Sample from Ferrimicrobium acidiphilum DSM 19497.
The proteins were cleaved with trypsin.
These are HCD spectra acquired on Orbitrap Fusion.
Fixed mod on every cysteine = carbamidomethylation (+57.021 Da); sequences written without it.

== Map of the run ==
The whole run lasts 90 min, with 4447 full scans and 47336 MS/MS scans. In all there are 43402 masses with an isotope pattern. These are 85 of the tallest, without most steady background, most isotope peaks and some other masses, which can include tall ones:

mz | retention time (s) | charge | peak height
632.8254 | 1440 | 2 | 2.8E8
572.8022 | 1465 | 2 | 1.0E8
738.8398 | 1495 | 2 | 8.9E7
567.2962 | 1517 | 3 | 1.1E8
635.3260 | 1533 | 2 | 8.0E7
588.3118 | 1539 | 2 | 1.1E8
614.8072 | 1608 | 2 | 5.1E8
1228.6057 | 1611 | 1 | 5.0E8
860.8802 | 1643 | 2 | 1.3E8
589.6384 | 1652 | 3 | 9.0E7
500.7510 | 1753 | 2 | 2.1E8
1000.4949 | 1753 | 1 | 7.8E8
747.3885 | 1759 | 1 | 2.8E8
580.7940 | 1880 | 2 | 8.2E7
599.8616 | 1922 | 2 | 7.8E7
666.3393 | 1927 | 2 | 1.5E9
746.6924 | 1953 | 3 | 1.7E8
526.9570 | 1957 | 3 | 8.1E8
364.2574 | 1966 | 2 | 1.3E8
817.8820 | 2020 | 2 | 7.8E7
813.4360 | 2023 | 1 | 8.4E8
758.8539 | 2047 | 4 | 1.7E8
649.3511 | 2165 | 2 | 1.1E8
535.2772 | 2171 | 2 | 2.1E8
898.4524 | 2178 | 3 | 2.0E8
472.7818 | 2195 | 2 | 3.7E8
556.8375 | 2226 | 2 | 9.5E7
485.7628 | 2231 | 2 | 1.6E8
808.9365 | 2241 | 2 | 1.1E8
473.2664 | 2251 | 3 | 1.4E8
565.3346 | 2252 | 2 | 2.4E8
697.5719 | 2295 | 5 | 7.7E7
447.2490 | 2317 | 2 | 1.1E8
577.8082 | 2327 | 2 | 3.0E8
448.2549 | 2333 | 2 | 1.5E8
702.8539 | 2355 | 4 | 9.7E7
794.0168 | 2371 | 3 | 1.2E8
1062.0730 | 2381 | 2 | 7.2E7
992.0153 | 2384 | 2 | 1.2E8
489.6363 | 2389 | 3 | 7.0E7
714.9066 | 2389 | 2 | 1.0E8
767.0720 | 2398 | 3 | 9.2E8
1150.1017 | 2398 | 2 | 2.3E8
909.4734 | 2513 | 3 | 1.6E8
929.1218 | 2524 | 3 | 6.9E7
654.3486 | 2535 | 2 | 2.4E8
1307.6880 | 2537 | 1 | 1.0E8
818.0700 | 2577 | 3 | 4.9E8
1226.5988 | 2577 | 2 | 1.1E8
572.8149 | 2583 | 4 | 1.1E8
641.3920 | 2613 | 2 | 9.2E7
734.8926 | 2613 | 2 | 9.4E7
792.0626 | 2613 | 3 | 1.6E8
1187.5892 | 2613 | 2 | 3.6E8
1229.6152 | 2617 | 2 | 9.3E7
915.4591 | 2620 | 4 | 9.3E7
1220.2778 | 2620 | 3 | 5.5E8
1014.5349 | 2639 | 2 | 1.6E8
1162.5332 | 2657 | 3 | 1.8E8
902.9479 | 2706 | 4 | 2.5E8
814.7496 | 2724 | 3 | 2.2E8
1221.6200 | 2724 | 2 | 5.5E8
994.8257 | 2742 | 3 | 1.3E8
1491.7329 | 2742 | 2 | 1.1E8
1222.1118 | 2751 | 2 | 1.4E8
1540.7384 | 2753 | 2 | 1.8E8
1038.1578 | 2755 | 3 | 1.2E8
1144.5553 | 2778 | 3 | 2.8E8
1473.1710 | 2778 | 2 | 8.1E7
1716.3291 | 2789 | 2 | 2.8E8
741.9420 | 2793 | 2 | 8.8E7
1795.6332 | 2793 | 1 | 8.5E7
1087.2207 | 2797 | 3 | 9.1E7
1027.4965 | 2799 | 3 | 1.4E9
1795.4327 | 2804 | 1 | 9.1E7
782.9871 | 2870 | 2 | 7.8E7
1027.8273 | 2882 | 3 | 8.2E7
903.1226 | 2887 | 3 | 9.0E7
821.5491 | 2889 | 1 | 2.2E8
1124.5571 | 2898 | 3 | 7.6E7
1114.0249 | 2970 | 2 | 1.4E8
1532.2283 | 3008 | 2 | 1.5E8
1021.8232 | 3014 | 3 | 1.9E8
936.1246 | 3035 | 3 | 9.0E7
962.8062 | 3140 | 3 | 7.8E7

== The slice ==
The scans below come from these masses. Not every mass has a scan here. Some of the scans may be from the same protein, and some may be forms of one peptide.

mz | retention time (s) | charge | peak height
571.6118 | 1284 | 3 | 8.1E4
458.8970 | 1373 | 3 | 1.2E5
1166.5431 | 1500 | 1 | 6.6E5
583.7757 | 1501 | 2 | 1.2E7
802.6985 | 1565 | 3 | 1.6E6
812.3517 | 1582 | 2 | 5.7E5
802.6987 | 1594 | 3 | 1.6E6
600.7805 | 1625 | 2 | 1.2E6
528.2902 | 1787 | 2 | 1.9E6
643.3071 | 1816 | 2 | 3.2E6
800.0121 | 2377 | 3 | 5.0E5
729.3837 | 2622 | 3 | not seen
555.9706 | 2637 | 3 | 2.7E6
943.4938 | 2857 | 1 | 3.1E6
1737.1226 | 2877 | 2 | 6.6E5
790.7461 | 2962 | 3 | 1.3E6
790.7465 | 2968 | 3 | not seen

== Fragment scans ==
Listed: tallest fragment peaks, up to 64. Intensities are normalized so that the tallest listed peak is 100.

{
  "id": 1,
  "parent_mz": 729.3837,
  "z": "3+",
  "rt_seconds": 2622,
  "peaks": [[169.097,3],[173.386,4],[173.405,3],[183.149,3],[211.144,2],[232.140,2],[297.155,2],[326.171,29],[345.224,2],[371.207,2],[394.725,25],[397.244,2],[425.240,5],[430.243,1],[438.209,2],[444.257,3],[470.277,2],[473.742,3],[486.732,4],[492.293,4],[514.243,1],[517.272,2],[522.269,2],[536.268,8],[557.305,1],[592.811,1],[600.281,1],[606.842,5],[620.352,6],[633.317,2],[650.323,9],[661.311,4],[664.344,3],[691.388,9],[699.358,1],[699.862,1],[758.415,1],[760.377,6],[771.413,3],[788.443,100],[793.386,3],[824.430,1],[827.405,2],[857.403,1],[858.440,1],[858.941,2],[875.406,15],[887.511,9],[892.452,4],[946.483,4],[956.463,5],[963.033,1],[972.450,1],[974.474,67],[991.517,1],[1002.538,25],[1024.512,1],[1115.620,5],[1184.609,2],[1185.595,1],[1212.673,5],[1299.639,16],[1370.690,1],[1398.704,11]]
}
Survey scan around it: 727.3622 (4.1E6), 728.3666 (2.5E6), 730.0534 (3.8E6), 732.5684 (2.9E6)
Peak annotations:
- 788.443: y_7
- 974.474: b_8
- 326.171: internal PID
- 394.725: y_7++
- 1002.538: y_9
- 1299.639: b_11
- 875.406: b_7
- 1398.704: b_12
- 650.323: b_11++
- 887.511: y_8
- 691.388: y_6
- 536.268: b_9++
- 620.352: y_5
- 760.377: b_6
- 425.240: internal DVPI
- 1115.620: y_10
- 606.842: y_11++
- 1212.673: y_11
- 956.463: b_8-H2O
- 661.311: b_5
- 492.293: y_4
- 946.483: a_8
- 183.149: internal PI-CO
- 444.257: y_8++
- 169.097: internal PA
- 771.413: y_7-NH3
- 211.144: internal PI
- 1184.609: b_10
- 297.155: internal PAQ
- 345.224: y_3
- 633.317: a_5
- 232.140: y_2
- 438.209: b_7++
- 699.862: b_12++
- 514.243: b_4
- 592.811: b_10++
- 857.403: b_7-H2O
- 557.305: internal PAQFL
Possible identities: {"FQTHFVDVPIDVPAQFLGR": "near certain, 99%"}
Source protein: Phosphoribosylaminoimidazole-succinocarboxamide synthase (purC2, A0A0D8FVF3)

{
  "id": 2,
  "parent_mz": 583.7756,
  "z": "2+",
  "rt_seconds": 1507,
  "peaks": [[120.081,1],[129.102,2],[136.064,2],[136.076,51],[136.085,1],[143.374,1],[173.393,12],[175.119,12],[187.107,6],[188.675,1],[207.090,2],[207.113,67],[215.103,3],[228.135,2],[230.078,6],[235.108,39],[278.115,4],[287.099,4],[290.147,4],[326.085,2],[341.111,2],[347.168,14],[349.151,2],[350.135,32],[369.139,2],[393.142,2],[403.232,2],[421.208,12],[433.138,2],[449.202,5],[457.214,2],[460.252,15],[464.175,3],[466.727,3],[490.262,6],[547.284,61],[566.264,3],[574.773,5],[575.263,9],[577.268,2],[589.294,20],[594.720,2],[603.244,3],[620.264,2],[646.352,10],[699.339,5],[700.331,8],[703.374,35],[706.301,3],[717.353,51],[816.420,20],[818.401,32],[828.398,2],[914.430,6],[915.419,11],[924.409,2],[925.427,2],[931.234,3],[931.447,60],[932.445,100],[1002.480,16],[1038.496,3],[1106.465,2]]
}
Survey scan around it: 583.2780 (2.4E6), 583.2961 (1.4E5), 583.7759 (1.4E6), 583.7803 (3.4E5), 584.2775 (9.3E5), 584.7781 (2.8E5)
Peak annotations:
- 932.445: y_9
- 207.113: a_2
- 547.284: y_5
- 136.076: Imm-Y
- 235.108: b_2
- 703.374: y_7
- 818.401: y_8
- 175.119: y_1
- 915.419: y_9-NH3
- 646.352: y_6
- 575.263: p-NH3++
- 490.262: y_4
- 230.078: internal ND
- 914.430: y_9-H2O
- 574.773: p-H2O++
- 290.147: y_2
- 287.099: internal NDG
- 278.115: internal YN
- 464.175: b_4
- 603.244: b_6-NH3
- 466.727: y_9++
- 393.142: internal YND
- 403.232: y_3
- 349.151: b_3
- 620.264: b_6
Possible identities: {"AYNDGVGSLDR": "near certain, 99%"}
Source protein: DNA recombination protein RmuC (rmuC, A0A0D8FXR2)
Probably co-isolated: YADVQEIGDR (2+, m/z 583.28): y_3 347.168, b_3 350.135, b_4 449.202, y_4 460.252, y_5 589.294, b_6 706.301, y_6 717.353, y_7 816.420, y_8 931.447, y_9 1002.480

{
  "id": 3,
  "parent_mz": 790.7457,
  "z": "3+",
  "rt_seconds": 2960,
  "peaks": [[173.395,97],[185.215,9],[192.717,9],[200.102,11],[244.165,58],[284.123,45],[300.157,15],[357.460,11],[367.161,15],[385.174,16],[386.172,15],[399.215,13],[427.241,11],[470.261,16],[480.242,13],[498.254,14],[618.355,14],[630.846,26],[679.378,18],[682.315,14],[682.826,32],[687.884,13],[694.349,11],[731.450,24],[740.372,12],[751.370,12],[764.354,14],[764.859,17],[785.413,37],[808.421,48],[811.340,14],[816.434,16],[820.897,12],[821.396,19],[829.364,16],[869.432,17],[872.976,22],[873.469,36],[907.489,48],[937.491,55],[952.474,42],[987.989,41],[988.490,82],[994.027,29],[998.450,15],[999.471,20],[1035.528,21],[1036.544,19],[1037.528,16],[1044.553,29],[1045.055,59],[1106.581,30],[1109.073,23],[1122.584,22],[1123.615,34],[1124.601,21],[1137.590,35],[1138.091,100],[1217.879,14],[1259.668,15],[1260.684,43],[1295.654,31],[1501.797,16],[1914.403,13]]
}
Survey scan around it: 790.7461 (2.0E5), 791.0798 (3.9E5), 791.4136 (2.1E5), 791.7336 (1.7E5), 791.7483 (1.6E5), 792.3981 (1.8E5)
Peak annotations:
- 244.165: y_2
- 284.123: b_3
- 731.450: y_7
- 1035.528: y_18-NH3++
- 869.432: b_8
- 470.261: a_5
- 385.174: b_4
- 1501.797: y_13
- 367.161: b_4-H2O
- 998.450: b_9
- 1259.668: y_11
- 682.315: b_12++
- 618.355: y_6
- 498.254: b_5
- 480.242: b_5-H2O
- 740.372: b_7
Possible identities: {"PGETIELEEIHDYLLGLGFPK": "near certain, 99%"}
Source protein: Long-chain-fatty-acid--CoA ligase (FEAC_00250, A0A0D8FY06)

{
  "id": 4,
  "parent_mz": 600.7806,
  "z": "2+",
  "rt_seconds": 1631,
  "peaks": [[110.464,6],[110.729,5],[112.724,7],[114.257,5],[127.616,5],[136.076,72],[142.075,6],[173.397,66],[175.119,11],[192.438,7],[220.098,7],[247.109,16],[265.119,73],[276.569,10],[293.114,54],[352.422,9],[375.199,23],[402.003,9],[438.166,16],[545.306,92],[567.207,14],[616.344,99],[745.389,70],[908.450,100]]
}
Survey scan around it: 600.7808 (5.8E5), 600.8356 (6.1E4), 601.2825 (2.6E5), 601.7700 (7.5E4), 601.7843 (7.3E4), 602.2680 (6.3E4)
Peak annotations:
- 908.450: y_8
- 616.344: y_6
- 545.306: y_5
- 265.119: a_2
- 136.076: Imm-Y
- 745.389: y_7
- 293.114: b_2
- 375.199: y_3
- 438.166: b_3-H2O
- 567.207: b_4-H2O
- 175.119: y_1
Possible identities: {"EYYEAGLAER": "near certain, 99%"}
Source protein: Threonine synthase (thrC, A0A0D8FX78)

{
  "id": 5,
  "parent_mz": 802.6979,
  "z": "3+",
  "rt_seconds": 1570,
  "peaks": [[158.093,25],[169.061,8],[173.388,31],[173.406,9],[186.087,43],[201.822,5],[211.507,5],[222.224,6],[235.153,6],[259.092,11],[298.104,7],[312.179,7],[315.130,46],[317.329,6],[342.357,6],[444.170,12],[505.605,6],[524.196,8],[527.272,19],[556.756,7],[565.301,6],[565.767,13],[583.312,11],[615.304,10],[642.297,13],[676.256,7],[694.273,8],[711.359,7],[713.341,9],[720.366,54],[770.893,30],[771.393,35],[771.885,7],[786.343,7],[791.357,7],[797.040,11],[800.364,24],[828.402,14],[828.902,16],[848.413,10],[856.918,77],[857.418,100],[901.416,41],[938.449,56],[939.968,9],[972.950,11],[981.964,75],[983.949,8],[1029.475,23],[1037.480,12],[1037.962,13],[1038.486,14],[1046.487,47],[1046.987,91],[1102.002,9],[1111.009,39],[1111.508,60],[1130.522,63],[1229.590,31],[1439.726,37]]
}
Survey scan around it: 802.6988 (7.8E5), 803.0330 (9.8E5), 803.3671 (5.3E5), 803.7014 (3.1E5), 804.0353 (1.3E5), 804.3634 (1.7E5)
Peak annotations:
- 857.418: y_16++ M+1
- 1046.987: y_19++ M+1
- 856.918: y_16++
- 981.964: y_18++
- 1130.522: y_10
- 1111.508: y_20++ M+1
- 938.449: y_17++
- 720.366: y_13++
- 1046.487: y_19++
- 315.130: b_3
- 186.087: b_2
- 901.416: y_8
- 1111.009: y_20++
- 1439.726: y_13
- 771.393: y_14++ M+1
- 1229.590: y_11
- 770.893: y_14++
- 158.093: a_2
- 800.364: y_7
- 1029.475: y_9
- 527.272: y_4
- 828.902: y_15++ M+1
- 828.402: y_15++
- 565.767: y_10++
- 642.297: y_5
- 1037.962: y_19-NH3++
- 444.170: b_4
- 1037.480: y_19-H2O++
- 259.092: internal EQ(+0.98)
- 972.950: y_18-H2O++
- 848.413: y_16-NH3++
- 615.304: y_11++
- 713.341: y_6
- 1102.002: y_20-H2O++
- 694.273: b_6
- 169.061: b_2-NH3
- 711.359: y_13-H2O++
- 556.756: y_10-H2O++
- 676.256: b_6-H2O
- 312.179: y_2
- 298.104: b_3-NH3
Possible identities: {"NAEQ(+0.98)SYGDTPIVTQTSADSQHR": "near certain, 99%"}
Source protein: Long-chain-fatty-acid--CoA ligase (FEAC_00250, A0A0D8FY06)

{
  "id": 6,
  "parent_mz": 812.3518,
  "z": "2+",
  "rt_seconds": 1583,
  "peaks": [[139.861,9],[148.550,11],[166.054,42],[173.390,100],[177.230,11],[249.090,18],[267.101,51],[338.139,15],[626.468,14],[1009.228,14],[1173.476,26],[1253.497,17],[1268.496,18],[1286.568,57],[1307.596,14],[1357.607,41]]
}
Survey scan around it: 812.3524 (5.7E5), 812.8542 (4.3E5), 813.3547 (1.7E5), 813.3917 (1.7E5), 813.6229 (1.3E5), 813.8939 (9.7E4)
Peak annotations:
- 1286.568: b_12
- 267.101: y_2
- 166.054: y_1
- 1357.607: b_13
- 1173.476: b_11
- 249.090: y_2-H2O
- 338.139: y_3
Possible identities: {"ATEEFNHDGTALATM(+15.99)": "very likely, 90%"}
Source protein: LL-diaminopimelate aminotransferase (dapL, A0A0D8FVU1)

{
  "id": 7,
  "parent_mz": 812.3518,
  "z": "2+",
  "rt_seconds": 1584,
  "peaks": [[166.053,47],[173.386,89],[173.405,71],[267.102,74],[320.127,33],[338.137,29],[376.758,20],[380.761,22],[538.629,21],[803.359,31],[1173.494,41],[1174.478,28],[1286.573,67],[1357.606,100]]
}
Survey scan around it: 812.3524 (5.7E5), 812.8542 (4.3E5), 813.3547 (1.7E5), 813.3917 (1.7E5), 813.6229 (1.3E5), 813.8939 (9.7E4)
The same precursor as scan 6 and at about the same time. The peaks in common include scan 6's b_11, b_12, b_13, y_1, y_2 and y_3.
Peak annotations:
- 1357.606: b_13
- 267.102: y_2
- 1286.573: b_12
- 166.053: y_1
- 1173.494: b_11
- 320.127: y_3-H2O
- 803.359: p-H2O++
- 338.137: y_3
Possible identities: {"ATEEFNHDGTALATM(+15.99)": "very likely, 90%"}
Source protein: LL-diaminopimelate aminotransferase (dapL, A0A0D8FVU1)

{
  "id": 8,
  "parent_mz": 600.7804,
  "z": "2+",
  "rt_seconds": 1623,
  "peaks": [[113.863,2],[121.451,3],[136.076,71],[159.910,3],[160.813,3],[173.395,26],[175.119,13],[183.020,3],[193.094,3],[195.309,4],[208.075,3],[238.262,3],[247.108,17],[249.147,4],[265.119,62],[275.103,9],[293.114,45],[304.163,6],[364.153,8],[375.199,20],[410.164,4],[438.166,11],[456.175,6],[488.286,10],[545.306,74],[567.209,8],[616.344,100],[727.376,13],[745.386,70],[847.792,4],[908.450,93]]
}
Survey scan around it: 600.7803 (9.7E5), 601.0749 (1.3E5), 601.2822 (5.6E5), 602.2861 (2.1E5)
Same precursor as scan 4 and at about the same time. Recurring here: scan 4's b_2, y_1, y_3, y_5, y_6, y_7 and y_8.
Peak annotations:
- 616.344: y_6
- 908.450: y_8
- 545.306: y_5
- 136.076: Imm-Y
- 745.386: y_7
- 265.119: a_2
- 293.114: b_2
- 375.199: y_3
- 727.376: y_7-H2O
- 175.119: y_1
- 438.166: b_3-H2O
- 488.286: y_4
- 275.103: b_2-H2O
- 364.153: internal YEA
- 567.209: b_4-H2O
- 456.175: b_3
- 304.163: y_2
Possible identities: {"EYYEAGLAER": "near certain, 99%"}
Source protein: Threonine synthase (thrC, A0A0D8FX78)

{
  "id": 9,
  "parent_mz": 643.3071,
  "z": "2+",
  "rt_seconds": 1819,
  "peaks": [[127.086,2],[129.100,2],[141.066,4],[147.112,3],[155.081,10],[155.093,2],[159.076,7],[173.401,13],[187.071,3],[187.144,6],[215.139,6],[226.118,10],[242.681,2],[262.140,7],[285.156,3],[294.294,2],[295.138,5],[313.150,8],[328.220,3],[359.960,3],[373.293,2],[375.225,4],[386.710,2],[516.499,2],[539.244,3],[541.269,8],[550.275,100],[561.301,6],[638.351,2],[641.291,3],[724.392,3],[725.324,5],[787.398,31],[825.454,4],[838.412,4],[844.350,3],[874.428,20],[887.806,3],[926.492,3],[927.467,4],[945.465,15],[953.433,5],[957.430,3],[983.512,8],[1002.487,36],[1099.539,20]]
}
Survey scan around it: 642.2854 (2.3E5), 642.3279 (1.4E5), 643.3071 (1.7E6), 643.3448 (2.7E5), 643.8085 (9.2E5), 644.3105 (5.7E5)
Peak annotations:
- 550.275: y_10++
- 1002.487: y_9
- 787.398: y_6
- 1099.539: y_10
- 874.428: y_7
- 945.465: y_8
- 155.081: internal PG
- 226.118: internal PGA
- 541.269: y_10-H2O++
- 313.150: internal PGAS
- 159.076: a_2
- 262.140: y_2
- 561.301: y_4
- 375.225: y_3
- 187.071: b_2
- 539.244: internal PGASPE
- 147.112: y_1
- 641.291: internal PEWLD
- 127.086: internal PG-CO
Possible identities: {"GEPGASPEWLDK": "near certain, 99%"}
Source protein: Phosphoribosylaminoimidazole-succinocarboxamide synthase (purC2, A0A0D8FVF3)

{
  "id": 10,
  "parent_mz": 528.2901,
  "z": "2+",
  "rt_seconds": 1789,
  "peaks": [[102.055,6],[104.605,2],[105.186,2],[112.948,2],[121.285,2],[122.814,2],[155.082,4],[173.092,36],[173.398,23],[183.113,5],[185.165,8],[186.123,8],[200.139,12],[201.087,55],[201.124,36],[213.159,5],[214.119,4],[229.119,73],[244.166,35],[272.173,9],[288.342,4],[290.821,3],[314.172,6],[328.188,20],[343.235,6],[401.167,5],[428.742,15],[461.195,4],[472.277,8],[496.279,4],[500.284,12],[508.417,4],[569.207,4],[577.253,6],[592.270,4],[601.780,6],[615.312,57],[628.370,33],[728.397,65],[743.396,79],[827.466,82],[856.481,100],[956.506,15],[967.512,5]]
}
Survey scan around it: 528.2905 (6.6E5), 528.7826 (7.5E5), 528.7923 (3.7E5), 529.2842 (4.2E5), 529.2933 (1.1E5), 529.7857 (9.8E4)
Peak annotations:
- 827.466: y_7
- 229.119: b_2
- 728.397: y_6
- 615.312: y_5
- 201.124: a_2
- 328.188: b_3
- 956.506: y_8
- 500.284: y_4
- 272.173: y_2
- 185.165: internal VI-CO
- 102.055: Imm-E
- 213.159: internal VI
Possible identities: {"VEVIDEVPR": "near certain, 99%"}
Source protein: Long-chain-fatty-acid--CoA ligase (FEAC_00250, A0A0D8FY06)

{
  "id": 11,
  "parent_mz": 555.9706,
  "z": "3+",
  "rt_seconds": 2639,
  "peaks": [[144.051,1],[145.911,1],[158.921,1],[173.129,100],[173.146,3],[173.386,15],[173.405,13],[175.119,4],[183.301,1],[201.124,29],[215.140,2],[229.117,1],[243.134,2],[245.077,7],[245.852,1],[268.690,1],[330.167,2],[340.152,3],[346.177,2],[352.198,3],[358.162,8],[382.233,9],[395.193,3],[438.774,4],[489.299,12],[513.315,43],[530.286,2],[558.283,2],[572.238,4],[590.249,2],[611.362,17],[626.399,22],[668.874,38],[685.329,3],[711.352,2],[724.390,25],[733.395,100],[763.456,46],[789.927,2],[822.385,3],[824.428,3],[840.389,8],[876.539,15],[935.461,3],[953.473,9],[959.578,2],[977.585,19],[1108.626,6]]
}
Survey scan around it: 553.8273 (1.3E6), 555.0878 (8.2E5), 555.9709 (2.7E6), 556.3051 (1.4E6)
Peak annotations:
- 733.395: y_12++
- 173.129: a_2
- 763.456: y_6
- 513.315: y_4
- 668.874: y_11++
- 201.124: b_2
- 724.390: y_12-H2O++
- 626.399: y_5
- 977.585: y_8
- 611.362: y_10++
- 876.539: y_7
- 489.299: y_8++
- 382.233: y_6++
- 358.162: internal LED
- 245.077: internal ED
- 1108.626: y_9
- 438.774: y_7++
- 175.119: y_1
- 352.198: internal TIH
- 340.152: internal LED-H2O
- 330.167: b_3
- 243.134: internal LE
- 558.283: b_5
- 959.578: y_8-H2O
- 530.286: a_5
- 215.140: internal TI
- 346.177: internal LMT
- 229.117: internal DL
Possible identities: {"SLEDLMTIHLPQLR": "near certain, 99%"}
Source protein: DNA recombination protein RmuC (rmuC, A0A0D8FXR2)

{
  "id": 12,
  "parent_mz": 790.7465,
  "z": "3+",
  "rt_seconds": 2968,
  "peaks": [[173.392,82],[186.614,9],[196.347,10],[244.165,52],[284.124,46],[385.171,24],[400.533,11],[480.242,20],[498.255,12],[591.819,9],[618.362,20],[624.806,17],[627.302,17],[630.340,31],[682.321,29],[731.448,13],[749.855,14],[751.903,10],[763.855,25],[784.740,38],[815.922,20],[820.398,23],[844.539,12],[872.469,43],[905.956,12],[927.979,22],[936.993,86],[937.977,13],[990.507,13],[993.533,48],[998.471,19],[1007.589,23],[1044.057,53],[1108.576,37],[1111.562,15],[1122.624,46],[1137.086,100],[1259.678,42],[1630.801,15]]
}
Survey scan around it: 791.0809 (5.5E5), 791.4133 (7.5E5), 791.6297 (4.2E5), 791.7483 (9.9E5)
The same precursor as scan 3 and at about the same time. The peaks in common include scan 3's b_4, b_5, b_9, b_12++, y_2, y_6, y_7 and y_11.
Peak annotations:
- 1137.086: y_20++
- 936.993: y_16++
- 1044.057: y_18++
- 244.165: y_2
- 993.533: y_17++
- 1122.624: y_10
- 284.124: b_3
- 872.469: y_15++
- 1259.678: y_11
- 784.740: p-H2O+++
- 1108.576: y_19++
- 630.340: y_11++
- 682.321: b_12++
- 763.855: b_13++
- 385.171: b_4
- 820.398: b_14++
- 1007.589: y_9
- 927.979: y_16-H2O++
- 618.362: y_6
- 815.922: y_14++
- 480.242: b_5-H2O
- 998.471: b_9
- 624.806: b_11++
- 627.302: b_6
- 1111.562: b_10
- 990.507: b_18++
- 731.448: y_7
- 844.539: y_8
- 498.255: b_5
Possible identities: {"PGETIELEEIHDYLLGLGFPK": "near certain, 99%"}
Source protein: Long-chain-fatty-acid--CoA ligase (FEAC_00250, A0A0D8FY06)

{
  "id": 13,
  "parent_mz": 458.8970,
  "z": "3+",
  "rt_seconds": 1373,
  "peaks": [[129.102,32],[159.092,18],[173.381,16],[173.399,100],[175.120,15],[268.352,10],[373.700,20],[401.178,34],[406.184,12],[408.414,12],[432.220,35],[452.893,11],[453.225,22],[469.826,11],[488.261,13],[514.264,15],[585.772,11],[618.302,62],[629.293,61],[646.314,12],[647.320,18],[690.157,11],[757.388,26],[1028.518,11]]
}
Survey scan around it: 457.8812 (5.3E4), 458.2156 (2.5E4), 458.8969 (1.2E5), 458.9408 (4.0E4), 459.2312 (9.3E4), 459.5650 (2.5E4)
Peak annotations:
- 618.302: y_4
- 629.293: b_5
- 432.220: y_3
- 401.178: b_3
- 757.388: b_6
- 453.225: p-NH3+++
- 373.700: y_5++
- 159.092: Imm-W
- 514.264: b_4
- 175.120: y_1
- 452.893: p-H2O+++
Possible identities: {"REDLDKWQER": "near certain, 99%"}
Source protein: Metallothiol transferase FosB (fosB, A0A0D8FT13)

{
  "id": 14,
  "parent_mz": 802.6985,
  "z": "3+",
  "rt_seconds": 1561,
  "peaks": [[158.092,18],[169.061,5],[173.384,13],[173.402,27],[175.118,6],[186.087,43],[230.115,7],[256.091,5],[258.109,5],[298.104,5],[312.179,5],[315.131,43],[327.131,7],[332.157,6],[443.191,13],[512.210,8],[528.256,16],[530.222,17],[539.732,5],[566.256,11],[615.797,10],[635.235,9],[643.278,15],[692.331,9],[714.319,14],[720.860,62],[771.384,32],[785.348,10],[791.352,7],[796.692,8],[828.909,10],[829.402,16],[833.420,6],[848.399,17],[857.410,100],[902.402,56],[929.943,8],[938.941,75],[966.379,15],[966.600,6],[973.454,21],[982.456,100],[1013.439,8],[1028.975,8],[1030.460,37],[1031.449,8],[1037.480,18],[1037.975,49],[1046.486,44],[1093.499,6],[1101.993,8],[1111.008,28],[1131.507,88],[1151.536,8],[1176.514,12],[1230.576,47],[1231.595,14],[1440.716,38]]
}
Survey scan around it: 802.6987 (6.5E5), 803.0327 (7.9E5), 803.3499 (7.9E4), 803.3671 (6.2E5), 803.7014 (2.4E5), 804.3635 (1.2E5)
The same precursor as scan 5 and at about the same time. A modification may sit on another residue here, which would move the fragments between the two sites. Shared peaks include that scan's b_2, b_3, y_2, y_19++ and y_20++.
Peak annotations:
- 857.410: y_16++
- 982.456: y_18++
- 1131.507: y_10
- 938.941: y_17++
- 720.860: y_13++
- 902.402: y_8
- 1037.975: y_19-NH3++
- 1230.576: y_11
- 1046.486: y_19++
- 315.131: b_3
- 186.087: b_2
- 1440.716: y_13
- 1030.460: y_9
- 771.384: y_14++
- 1111.008: y_20++
- 973.454: y_18-H2O++
- 1037.480: y_19-H2O++
- 158.092: a_2
- 530.222: b_5
- 848.399: y_16-H2O++
- 528.256: y_4
- 966.379: b_9
- 643.278: y_5
- 714.319: y_6
- 443.191: b_4
- 1176.514: b_11
- 566.256: y_10++
- 615.797: y_11++
- 1101.993: y_20-H2O++
- 929.943: y_17-H2O++
- 512.210: b_5-H2O
- 796.692: p-H2O+++
- 1013.439: y_9-NH3
- 230.115: internal TQ
- 175.118: y_1
- 169.061: b_2-NH3
- 312.179: y_2
- 298.104: b_3-NH3
- 258.109: internal EQ
Possible identities: {"NAEQSYGDTPIVTQTSADSQ(+0.98)HR": "very likely, 95%"}
Source protein: Long-chain-fatty-acid--CoA ligase (FEAC_00250, A0A0D8FY06)

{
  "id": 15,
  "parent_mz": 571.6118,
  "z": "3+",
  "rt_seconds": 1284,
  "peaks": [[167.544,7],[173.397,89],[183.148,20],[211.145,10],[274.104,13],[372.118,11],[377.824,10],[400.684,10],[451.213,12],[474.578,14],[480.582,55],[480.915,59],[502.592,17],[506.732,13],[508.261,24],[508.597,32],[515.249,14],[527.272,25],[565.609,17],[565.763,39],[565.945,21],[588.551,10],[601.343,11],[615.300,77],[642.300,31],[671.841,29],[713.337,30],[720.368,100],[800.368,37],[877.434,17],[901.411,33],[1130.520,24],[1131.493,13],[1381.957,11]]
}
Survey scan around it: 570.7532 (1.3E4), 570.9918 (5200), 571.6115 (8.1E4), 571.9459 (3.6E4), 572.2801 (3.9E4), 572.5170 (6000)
Compared with scan 5, this peptide measures about 693.26 Da lighter. The peaks in common include that scan's y_5, y_6, y_7, y_8, y_10, y_10++, y_11++ and y_13++.
Peak annotations:
- 720.368: y_13++
- 615.300: y_11++
- 480.915: y_13+++ M+1
- 480.582: y_13+++
- 565.763: y_10++
- 800.368: y_7
- 901.411: y_8
- 642.300: y_5
- 713.337: y_6
- 671.841: y_12++
- 527.272: y_4
- 1130.520: y_10
- 565.945: p-NH3+++
- 183.148: internal PI-CO
- 565.609: p-H2O+++
- 515.249: y_9++
- 506.732: y_9-NH3++
- 274.104: b_3
- 451.213: y_8++
- 211.145: internal PI
- 400.684: y_7++
Possible identities: {"GDTPIVTQTSADSQHR": "near certain, 99%"}
Source protein: Long-chain-fatty-acid--CoA ligase (FEAC_00250, A0A0D8FY06)

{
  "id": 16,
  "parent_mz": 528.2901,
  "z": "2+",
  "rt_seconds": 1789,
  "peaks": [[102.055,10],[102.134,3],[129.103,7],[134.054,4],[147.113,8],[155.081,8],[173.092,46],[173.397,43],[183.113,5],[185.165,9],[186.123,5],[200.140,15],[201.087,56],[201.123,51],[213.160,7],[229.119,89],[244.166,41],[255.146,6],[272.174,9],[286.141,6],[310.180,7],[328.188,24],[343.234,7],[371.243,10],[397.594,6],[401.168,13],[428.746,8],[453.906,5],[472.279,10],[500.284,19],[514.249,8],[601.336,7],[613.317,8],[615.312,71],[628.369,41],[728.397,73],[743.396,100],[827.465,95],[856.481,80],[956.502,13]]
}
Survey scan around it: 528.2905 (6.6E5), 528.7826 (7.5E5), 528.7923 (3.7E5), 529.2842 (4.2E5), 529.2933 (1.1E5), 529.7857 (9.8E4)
Same precursor as scan 10 and at about the same time. Shared peaks include that scan's b_2, b_3, y_2, y_4, y_5, y_6, y_7 and y_8.
Peak annotations:
- 827.465: y_7
- 229.119: b_2
- 728.397: y_6
- 615.312: y_5
- 201.123: a_2
- 328.188: b_3
- 500.284: y_4
- 956.502: y_8
- 102.055: Imm-E
- 371.243: y_3
- 185.165: internal VI-CO
- 272.174: y_2
- 310.180: b_3-H2O
- 213.160: internal VI
- 255.146: y_2-NH3
Possible identities: {"VEVIDEVPR": "near certain, 99%"}
Source protein: Long-chain-fatty-acid--CoA ligase (FEAC_00250, A0A0D8FY06)

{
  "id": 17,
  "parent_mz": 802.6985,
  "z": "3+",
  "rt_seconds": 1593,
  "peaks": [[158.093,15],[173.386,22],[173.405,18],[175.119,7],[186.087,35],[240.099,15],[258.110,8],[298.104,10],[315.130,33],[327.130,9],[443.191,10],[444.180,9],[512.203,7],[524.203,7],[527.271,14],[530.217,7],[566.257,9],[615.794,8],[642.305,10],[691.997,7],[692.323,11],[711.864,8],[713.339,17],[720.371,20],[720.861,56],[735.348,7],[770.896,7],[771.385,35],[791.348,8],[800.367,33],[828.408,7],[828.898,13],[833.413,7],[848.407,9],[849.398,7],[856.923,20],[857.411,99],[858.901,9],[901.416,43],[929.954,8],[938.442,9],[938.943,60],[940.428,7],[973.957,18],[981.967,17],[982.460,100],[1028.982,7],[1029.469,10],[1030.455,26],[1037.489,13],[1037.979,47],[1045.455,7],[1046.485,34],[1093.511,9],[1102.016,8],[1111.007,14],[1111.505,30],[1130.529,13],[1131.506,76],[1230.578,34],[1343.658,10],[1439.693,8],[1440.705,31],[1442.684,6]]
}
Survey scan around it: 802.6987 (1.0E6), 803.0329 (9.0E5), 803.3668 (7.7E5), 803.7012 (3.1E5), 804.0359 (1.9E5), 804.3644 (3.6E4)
The same precursor as scan 14. A modification may sit on another residue here, which would move the fragments between the two sites. The peaks in common include scan 14's y_13, y_13++, y_14++, y_16++, y_17++, y_18++, y_19++ and y_20++.
Peak annotations:
- 982.460: y_18++
- 857.411: y_16++
- 1131.506: y_10
- 938.943: y_17++
- 720.861: y_13++
- 1037.979: y_19-NH3++
- 901.416: y_8
- 771.385: y_14++
- 186.087: b_2
- 1230.578: y_11
- 1046.485: y_19++
- 800.367: y_7
- 315.130: b_3
- 1440.705: y_13
- 1111.505: y_20++ M+1
- 1030.455: y_9
- 713.339: y_6
- 240.099: internal EQ-H2O
- 158.093: a_2
- 527.271: y_4
- 1111.007: y_20++
- 1037.489: y_19-H2O++
- 828.898: y_15++
- 642.305: y_5
- 298.104: b_3-NH3
- 443.191: b_4
- 1343.658: y_12
- 848.407: y_16-H2O++
- 566.257: y_10++
- 615.794: y_11++
- 258.110: internal EQ
- 175.119: y_1
- 530.217: b_5
Possible identities: {"NAEQSYGDTPIVTQ(+0.98)TSADSQHR": "near certain, 98%"}
Source protein: Long-chain-fatty-acid--CoA ligase (FEAC_00250, A0A0D8FY06)

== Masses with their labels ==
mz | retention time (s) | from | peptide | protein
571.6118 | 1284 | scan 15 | GDTPIVTQTSADSQHR | Long-chain-fatty-acid--CoA ligase (A0A0D8FY06)
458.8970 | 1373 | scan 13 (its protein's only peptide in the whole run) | REDLDKWQER | fosB (rests on one peptide)
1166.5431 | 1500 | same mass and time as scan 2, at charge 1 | AYNDGVGSLDR | rmuC
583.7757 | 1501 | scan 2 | AYNDGVGSLDR | rmuC
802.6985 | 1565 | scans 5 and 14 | NAEQ(+0.98)SYGDTPIVTQTSADSQHR | Long-chain-fatty-acid--CoA ligase (A0A0D8FY06)
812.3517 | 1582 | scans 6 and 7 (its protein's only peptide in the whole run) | ATEEFNHDGTALATM(+15.99) | dapL (rests on one peptide)
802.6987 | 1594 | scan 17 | NAEQSYGDTPIVTQ(+0.98)TSADSQHR | Long-chain-fatty-acid--CoA ligase (A0A0D8FY06)
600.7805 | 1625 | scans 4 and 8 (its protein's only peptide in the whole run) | EYYEAGLAER | thrC (rests on one peptide)
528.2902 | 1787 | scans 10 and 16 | VEVIDEVPR | Long-chain-fatty-acid--CoA ligase (A0A0D8FY06)
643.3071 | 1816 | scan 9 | GEPGASPEWLDK | purC2
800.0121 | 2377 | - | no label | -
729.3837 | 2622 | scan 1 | FQTHFVDVPIDVPAQFLGR | purC2
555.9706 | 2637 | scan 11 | SLEDLMTIHLPQLR | rmuC
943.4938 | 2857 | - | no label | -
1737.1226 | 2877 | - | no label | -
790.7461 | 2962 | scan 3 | PGETIELEEIHDYLLGLGFPK | Long-chain-fatty-acid--CoA ligase (A0A0D8FY06)
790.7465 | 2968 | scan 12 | PGETIELEEIHDYLLGLGFPK | Long-chain-fatty-acid--CoA ligase (A0A0D8FY06)

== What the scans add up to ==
- Scans 1 and 9: 2 peptides of Phosphoribosylaminoimidazole-succinocarboxamide synthase (purC2, A0A0D8FVF3). These scans cover residues 65-83 and 221-232 of its 295 residues.
- Scans 2 and 11: 2 peptides of DNA recombination protein RmuC (rmuC, A0A0D8FXR2). These scans cover residues 150-163 and 377-387 of its 428 residues.
- Scans 3, 5, 10, 12, 14, 15, 16 and 17: 4 peptides of Long-chain-fatty-acid--CoA ligase (FEAC_00250, A0A0D8FY06). These scans cover residues 14-35, 475-495 and 502-510 of its 527 residues.